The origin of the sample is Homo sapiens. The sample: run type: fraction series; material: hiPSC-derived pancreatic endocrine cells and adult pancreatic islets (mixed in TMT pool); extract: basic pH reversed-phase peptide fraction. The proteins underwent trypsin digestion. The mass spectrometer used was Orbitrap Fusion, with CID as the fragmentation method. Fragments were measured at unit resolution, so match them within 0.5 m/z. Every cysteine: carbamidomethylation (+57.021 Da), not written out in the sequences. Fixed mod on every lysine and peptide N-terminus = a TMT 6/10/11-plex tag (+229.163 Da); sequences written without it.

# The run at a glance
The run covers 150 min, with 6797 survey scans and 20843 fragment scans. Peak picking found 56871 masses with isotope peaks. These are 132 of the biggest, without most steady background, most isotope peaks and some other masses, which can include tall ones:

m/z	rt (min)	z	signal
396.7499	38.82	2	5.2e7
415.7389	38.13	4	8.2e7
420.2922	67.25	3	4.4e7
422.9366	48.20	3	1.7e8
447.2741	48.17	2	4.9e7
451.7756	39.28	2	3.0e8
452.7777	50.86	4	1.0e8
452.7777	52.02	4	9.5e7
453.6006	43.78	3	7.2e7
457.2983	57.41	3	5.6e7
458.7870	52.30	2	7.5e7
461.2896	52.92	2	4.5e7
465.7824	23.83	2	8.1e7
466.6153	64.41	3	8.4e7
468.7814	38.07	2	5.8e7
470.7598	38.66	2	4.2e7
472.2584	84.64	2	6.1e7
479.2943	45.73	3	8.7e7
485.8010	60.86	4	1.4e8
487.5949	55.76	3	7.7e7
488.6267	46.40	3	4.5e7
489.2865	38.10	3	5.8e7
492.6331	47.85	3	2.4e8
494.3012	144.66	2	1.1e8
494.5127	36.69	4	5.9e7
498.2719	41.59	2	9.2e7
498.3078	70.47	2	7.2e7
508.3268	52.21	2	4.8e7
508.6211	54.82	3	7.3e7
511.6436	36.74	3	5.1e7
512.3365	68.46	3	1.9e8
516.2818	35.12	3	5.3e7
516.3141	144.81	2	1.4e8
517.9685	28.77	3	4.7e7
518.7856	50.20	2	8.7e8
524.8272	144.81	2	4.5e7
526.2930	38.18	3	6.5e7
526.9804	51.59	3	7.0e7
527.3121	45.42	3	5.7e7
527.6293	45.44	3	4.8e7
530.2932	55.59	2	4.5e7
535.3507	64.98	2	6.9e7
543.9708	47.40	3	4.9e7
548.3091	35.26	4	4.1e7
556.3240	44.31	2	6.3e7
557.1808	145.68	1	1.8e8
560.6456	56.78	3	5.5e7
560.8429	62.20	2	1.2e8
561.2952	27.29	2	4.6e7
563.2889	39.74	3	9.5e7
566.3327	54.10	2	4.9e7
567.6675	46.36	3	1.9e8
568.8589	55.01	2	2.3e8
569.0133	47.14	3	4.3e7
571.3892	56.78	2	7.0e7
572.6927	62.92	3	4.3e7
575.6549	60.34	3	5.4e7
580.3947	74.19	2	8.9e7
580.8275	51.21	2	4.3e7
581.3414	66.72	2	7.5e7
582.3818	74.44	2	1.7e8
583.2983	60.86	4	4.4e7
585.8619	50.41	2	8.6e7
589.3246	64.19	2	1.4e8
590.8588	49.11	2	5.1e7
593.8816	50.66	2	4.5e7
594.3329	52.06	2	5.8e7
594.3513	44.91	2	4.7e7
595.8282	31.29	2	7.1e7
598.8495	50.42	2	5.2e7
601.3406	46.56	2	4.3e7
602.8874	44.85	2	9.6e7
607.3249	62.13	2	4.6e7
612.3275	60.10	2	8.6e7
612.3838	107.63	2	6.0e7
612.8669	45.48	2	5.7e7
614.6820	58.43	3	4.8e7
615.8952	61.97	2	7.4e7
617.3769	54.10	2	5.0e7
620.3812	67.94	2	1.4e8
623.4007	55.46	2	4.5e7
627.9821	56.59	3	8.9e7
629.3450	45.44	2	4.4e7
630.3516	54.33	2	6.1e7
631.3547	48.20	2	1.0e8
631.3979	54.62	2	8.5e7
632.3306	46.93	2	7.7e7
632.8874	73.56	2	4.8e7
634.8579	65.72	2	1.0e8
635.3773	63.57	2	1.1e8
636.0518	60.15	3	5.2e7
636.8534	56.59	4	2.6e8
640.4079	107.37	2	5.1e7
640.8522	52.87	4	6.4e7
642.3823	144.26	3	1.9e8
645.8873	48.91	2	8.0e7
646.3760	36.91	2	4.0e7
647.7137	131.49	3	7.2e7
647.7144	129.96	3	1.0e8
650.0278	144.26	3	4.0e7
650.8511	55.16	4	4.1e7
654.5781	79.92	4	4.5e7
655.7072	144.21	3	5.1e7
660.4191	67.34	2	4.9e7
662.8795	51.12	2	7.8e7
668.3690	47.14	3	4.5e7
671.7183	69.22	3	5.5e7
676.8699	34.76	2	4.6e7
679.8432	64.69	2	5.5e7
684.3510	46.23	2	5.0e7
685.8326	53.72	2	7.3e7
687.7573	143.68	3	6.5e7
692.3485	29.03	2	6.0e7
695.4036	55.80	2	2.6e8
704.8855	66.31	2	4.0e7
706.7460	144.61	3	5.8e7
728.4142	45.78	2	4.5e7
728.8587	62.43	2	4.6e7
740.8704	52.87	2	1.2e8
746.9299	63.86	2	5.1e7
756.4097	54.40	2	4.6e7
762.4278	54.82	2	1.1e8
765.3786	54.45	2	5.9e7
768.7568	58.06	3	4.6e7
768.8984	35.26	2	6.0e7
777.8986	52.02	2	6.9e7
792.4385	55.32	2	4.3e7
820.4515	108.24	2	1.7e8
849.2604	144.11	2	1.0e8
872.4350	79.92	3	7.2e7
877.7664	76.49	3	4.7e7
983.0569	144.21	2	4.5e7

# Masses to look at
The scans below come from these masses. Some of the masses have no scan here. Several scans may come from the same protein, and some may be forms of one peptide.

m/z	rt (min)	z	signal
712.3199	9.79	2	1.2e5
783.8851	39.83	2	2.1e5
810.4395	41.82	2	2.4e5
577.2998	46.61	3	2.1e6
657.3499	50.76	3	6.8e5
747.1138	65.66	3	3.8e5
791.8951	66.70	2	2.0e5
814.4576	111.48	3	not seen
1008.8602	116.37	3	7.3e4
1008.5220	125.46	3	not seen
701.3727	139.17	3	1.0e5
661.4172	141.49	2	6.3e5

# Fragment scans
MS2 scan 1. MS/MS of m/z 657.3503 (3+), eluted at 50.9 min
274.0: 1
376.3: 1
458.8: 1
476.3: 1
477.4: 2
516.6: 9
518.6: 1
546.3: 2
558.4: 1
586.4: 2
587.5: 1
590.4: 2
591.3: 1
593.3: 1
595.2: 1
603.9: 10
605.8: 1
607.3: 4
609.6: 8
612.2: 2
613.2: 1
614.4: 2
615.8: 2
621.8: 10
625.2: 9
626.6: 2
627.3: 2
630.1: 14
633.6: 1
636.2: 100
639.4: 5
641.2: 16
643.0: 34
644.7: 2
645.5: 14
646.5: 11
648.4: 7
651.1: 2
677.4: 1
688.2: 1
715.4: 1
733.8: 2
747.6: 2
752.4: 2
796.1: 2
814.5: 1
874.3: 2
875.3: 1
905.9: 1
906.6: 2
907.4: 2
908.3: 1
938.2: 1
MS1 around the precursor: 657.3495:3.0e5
Likeliest peptide: KTVEDADM(+15.99)ELTSR via the M+1 peak (prob. 0.60)
Fragment annotation:
- 516.6: b5 2+
- 609.6: b7 2+
- 641.2: y11 2+
- 747.6: b9 2+

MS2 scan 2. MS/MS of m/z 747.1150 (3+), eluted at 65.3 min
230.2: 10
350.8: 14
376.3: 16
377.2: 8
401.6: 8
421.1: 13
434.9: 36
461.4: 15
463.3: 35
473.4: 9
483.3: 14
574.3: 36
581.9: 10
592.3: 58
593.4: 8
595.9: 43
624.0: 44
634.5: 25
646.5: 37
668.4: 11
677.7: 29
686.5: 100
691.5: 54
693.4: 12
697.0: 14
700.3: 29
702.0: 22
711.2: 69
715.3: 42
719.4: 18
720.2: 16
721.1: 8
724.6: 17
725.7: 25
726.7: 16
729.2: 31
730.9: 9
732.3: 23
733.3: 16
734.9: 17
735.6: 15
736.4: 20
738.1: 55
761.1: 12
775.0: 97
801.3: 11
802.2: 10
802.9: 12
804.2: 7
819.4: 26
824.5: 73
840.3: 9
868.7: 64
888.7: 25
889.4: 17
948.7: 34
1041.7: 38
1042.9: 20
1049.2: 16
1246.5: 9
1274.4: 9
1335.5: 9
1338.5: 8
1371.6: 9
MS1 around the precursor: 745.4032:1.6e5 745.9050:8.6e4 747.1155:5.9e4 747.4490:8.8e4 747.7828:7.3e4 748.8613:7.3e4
Likeliest peptide: IKPAPPQTEQVESK (prob. 0.99)
Fragment annotation:
- 350.8: b2 2+
- 376.3: y1
- 434.9: b4 2+
- 463.3: y2
- 483.3: b5 2+
- 592.3: y3
- 593.4: y3 iso1
- 595.9: b7 2+
- 646.5: b8 2+
- 686.5: y10 2+
- 691.5: y4
- 700.3: b2
- 702.0: b9-H2O 2+
- 711.2: b9 2+
- 775.0: b10 2+
- 819.4: y5
- 824.5: b11 2+
- 868.7: b4
- 889.4: b12 2+
- 948.7: y6
- 1371.6: y10

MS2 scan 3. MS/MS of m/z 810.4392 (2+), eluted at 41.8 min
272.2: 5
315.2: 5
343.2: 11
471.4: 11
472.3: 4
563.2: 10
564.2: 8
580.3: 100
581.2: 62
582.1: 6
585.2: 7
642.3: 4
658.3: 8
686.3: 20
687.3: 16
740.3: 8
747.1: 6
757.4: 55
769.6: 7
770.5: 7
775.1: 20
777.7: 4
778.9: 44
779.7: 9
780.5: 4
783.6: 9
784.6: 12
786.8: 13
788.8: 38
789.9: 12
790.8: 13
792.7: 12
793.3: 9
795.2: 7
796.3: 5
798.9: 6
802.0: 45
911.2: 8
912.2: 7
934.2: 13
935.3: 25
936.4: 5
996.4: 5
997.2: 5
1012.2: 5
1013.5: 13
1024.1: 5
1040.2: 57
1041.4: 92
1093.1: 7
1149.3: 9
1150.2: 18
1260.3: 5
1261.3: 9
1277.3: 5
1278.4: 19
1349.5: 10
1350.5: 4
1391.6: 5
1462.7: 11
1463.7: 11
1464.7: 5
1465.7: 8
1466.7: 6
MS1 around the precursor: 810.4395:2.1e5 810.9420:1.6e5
Likeliest peptide: LQGGTPQEPPNPR (prob. 0.99)
Fragment annotation:
- 272.2: y2
- 315.2: a1
- 343.2: b1
- 471.4: b2
- 472.3: b2 iso1
- 563.2: y5-NH3
- 580.3: y5
- 585.2: b4
- 658.3: a5
- 686.3: b5
- 783.6: b6
- 934.2: y8
- 1040.2: b8
- 1149.3: y11

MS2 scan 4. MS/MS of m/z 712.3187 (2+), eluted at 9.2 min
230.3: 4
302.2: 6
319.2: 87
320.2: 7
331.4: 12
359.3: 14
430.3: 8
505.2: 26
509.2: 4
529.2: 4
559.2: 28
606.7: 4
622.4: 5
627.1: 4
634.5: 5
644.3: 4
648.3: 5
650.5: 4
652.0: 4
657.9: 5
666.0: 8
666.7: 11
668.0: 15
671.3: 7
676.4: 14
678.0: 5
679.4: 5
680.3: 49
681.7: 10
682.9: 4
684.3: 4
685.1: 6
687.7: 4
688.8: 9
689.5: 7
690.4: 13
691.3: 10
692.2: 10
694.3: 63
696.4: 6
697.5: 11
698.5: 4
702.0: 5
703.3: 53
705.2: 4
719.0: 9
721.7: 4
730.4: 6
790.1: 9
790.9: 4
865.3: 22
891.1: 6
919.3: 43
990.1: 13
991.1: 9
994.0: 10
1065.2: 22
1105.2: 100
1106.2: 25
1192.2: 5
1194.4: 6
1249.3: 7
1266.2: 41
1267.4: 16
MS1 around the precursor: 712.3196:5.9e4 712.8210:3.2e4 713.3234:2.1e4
Likeliest peptide: EAECAEADSGR (prob. 0.99)
Fragment annotation:
- 302.2: y3-NH3
- 319.2: y3
- 359.3: b1
- 430.3: b2
- 505.2: y5
- 559.2: b3
- 703.3: precursor-H2O 2+
- 705.2: y7
- 719.0: b4
- 790.1: b5
- 790.9: b5 iso1
- 865.3: y8
- 919.3: b6
- 990.1: b7
- 991.1: b7 iso1
- 1065.2: y10
- 1105.2: b8
- 1106.2: b8 iso1
- 1249.3: b10

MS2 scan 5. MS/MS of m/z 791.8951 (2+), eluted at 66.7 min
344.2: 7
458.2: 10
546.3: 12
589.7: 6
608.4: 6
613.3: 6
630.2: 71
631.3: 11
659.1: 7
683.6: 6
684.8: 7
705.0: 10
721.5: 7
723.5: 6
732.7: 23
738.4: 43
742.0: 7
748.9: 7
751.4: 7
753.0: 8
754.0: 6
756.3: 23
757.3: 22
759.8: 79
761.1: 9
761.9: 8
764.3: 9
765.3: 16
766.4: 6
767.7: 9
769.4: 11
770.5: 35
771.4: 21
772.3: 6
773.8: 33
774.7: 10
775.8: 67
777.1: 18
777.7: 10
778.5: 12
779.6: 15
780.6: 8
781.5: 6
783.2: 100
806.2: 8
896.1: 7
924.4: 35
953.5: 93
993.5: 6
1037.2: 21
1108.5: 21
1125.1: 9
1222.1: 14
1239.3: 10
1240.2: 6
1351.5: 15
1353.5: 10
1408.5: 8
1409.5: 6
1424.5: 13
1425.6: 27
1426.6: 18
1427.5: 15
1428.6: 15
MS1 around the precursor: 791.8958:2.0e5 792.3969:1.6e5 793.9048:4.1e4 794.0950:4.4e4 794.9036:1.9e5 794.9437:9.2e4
Likeliest peptide: NNGDFFIANEGR (prob. 0.99)
Fragment annotation:
- 344.2: b1
- 458.2: b2
- 546.3: y5
- 613.3: b4-NH3
- 630.2: b4
- 631.3: b4 iso1
- 659.1: y6
- 777.1: b5
- 783.2: precursor-H2O 2+
- 806.2: y7
- 924.4: b6
- 953.5: y8
- 1037.2: b7
- 1108.5: b8
- 1239.3: y11
- 1240.2: y11 iso1
- 1351.5: b10
- 1408.5: b11
- 1409.5: b11 iso1

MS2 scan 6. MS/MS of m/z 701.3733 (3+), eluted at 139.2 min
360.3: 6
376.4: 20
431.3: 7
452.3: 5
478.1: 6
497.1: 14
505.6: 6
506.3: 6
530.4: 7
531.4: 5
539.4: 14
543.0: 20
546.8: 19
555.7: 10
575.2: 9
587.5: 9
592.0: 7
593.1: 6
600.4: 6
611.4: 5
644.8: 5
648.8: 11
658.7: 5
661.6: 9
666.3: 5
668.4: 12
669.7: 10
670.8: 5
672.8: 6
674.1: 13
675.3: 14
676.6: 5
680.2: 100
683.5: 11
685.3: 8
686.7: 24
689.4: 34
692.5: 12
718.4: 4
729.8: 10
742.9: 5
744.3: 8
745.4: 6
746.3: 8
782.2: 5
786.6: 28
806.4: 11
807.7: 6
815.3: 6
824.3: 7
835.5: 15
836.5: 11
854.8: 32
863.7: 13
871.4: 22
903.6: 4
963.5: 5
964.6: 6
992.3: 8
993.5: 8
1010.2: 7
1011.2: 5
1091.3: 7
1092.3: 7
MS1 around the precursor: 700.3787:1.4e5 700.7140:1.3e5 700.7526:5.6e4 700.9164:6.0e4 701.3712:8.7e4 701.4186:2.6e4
Likeliest peptide: NVSGGSMTEM(+15.99)FVQLK (prob. 0.50)
Fragment annotation:
- 376.4: y1
- 530.4: b3
- 546.8: b9 2+
- 587.5: b4
- 686.7: y9 2+
- 729.8: y10 2+
- 807.7: b13 2+
- 863.7: y5
- 963.5: b8

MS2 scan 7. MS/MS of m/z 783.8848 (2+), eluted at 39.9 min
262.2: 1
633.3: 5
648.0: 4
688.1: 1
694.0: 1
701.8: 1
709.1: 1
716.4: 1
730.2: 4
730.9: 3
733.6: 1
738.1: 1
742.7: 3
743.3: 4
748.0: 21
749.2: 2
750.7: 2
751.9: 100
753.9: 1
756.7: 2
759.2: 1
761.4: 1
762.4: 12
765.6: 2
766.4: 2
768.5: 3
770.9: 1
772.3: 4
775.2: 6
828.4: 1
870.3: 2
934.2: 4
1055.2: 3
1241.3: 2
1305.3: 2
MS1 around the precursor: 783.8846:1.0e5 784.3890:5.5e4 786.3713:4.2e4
Likeliest peptide: LM(+15.99)NTNDLEESR (prob. 0.90)
Fragment annotation:
- 633.3: y5
- 730.2: y6-H2O
- 748.0: y6
- 934.2: b6

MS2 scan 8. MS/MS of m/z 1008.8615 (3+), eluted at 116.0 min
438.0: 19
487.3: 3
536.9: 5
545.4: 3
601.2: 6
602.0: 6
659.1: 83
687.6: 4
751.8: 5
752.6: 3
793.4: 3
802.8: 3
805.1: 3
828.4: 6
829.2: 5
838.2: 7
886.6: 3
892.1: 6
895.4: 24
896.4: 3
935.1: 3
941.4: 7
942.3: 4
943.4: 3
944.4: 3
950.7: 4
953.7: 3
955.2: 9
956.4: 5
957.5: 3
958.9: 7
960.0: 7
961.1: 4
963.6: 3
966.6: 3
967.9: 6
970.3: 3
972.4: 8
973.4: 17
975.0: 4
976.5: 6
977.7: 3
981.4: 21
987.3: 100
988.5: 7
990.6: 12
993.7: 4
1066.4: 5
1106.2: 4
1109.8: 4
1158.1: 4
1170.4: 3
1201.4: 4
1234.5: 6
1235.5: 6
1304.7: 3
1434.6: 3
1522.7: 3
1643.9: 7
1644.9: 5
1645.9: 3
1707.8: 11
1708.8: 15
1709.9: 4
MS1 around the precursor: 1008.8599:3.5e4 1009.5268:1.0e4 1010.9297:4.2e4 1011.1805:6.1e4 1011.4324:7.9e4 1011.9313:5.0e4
Likeliest peptide: TAKDVVEN(+0.98)GETADQTLSLM(+15.99)EQLR via the M+1 peak (prob. 0.90)
Fragment annotation:
- 438.0: b4 2+
- 487.3: b5 2+
- 536.9: b6 2+
- 601.2: b7 2+
- 659.1: b8 2+
- 805.1: y6
- 895.4: b13 2+
- 955.2: b5-H2O
- 973.4: b5
- 976.5: y17 2+
- 987.3: y8-H2O
- 988.5: y8-H2O iso1
- 1109.8: b17 2+
- 1201.4: b7
- 1234.5: y10
- 1235.5: y10 iso1
- 1304.7: b20 2+
- 1707.8: y15

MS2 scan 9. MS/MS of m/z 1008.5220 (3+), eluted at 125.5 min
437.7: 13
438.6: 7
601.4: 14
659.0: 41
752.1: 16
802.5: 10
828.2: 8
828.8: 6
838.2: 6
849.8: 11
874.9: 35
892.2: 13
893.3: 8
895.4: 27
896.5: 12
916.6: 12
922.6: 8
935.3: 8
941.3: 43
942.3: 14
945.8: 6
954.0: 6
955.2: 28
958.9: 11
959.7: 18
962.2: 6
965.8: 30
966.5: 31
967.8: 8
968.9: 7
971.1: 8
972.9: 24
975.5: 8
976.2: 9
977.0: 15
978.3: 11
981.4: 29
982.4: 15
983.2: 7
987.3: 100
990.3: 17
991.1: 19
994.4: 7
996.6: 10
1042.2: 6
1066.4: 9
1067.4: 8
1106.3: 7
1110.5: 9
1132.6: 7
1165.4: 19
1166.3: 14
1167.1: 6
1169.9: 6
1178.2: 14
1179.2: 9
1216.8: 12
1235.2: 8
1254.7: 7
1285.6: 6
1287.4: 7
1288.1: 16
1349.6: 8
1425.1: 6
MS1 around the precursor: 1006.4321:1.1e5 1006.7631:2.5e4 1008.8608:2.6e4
Likeliest peptide: TAKDVVEN(+0.98)GETADQTLSLM(+15.99)EQLR (prob. 0.95)
Fragment annotation:
- 601.4: b7 2+
- 659.0: b8 2+
- 752.1: b10 2+
- 802.5: b11 2+
- 838.2: b12 2+
- 874.9: y21 3+
- 895.4: b13 2+
- 959.7: b14 2+
- 1066.4: b16 2+ or y19-H2O 2+
- 1110.5: b17 2+
- 1349.6: y11
- 1425.1: b22 2+

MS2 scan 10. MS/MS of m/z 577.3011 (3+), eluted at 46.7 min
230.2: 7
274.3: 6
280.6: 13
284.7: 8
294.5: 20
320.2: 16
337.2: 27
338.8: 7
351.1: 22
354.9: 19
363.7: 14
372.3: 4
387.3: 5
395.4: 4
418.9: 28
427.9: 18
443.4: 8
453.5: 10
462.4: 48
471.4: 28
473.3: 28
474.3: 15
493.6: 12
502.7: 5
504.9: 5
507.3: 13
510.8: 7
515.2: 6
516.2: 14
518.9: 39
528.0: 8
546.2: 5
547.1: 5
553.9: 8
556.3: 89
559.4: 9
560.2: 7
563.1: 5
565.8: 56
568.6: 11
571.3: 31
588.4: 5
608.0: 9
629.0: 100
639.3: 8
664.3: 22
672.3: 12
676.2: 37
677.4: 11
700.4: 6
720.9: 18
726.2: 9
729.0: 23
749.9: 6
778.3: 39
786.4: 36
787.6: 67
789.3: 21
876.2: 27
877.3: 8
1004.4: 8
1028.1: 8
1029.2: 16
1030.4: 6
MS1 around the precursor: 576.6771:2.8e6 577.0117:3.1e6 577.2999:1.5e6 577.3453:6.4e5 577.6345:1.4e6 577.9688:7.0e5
Likeliest peptide: HSNASQSLCEIVR (prob. 0.99)
Fragment annotation:
- 274.3: y2
- 284.7: b3 2+
- 320.2: b4 2+
- 338.8: y5 2+
- 363.7: b5 2+
- 387.3: y3
- 395.4: y6 2+
- 427.9: b6 2+
- 462.4: b7-H2O 2+
- 471.4: b7 2+
- 502.7: y8 2+
- 516.2: y4
- 518.9: b8-H2O 2+
- 528.0: b8 2+
- 546.2: y9 2+
- 571.3: precursor-H2O 3+
- 608.0: b9 2+
- 639.3: b4
- 672.3: b10 2+
- 676.2: y5
- 677.4: y5 iso1
- 726.2: b5
- 729.0: b11 2+
- 778.3: b12 2+
- 789.3: y6
- 876.2: y7
- 877.3: y7 iso1
- 1004.4: y8

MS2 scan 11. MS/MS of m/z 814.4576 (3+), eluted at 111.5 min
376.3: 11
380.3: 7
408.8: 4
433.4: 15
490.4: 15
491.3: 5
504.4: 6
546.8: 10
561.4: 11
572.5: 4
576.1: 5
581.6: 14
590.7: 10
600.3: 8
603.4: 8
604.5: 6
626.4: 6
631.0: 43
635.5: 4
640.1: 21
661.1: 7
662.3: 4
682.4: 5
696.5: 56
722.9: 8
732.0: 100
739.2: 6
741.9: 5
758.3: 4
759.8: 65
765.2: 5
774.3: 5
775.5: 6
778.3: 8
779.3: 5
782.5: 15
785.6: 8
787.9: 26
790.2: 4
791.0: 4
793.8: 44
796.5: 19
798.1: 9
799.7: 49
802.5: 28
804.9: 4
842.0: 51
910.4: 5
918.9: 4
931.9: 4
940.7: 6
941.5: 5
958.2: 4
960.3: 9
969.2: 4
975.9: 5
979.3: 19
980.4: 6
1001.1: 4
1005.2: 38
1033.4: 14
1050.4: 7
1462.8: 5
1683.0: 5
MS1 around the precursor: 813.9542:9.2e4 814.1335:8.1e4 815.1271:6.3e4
Likeliest peptide: HLLEGQNASVLAYGPTGAGK (prob. 0.99)
Fragment annotation:
- 376.3: y1
- 380.3: y6 2+
- 408.8: y7 2+
- 433.4: y2
- 490.4: y8 2+
- 504.4: y3
- 546.8: b8 2+
- 561.4: y4
- 590.7: b9 2+
- 631.0: b10-H2O 2+
- 640.1: b10 2+
- 696.5: b11 2+
- 722.9: b12-H2O 2+
- 732.0: b12 2+
- 759.8: y6
- 842.0: b14 2+
- 979.3: y8
- 980.4: y8 iso1
- 1005.2: b18 2+
- 1033.4: b19 2+ or y9-NH3
- 1462.8: b12
- 1683.0: b14

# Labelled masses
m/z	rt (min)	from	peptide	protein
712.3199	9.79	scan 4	EAECAEADSGR	-
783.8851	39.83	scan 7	LM(+15.99)NTNDLEESR	LGMN
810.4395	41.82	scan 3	LQGGTPQEPPNPR	KLC2
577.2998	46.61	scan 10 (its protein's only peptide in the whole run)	HSNASQSLCEIVR	PPP6R3 (rests on one peptide)
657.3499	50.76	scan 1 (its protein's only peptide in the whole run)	KTVEDADM(+15.99)ELTSR via the M+1 peak (uncertain)	ANAPC5, if the peptide is right (rests on one peptide)
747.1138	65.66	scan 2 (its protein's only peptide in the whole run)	IKPAPPQTEQVESK	WDR43 (rests on one peptide)
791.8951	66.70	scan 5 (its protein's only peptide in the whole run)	NNGDFFIANEGR	MCRS1 (rests on one peptide)
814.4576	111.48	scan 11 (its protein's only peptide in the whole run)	HLLEGQNASVLAYGPTGAGK	KIF22 (rests on one peptide)
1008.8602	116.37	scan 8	TAKDVVEN(+0.98)GETADQTLSLM(+15.99)EQLR via the M+1 peak	QARS1
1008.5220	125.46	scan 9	TAKDVVEN(+0.98)GETADQTLSLM(+15.99)EQLR	QARS1
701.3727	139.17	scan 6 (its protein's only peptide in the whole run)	NVSGGSMTEM(+15.99)FVQLK (uncertain)	MCTP2, if the peptide is right (rests on one peptide)
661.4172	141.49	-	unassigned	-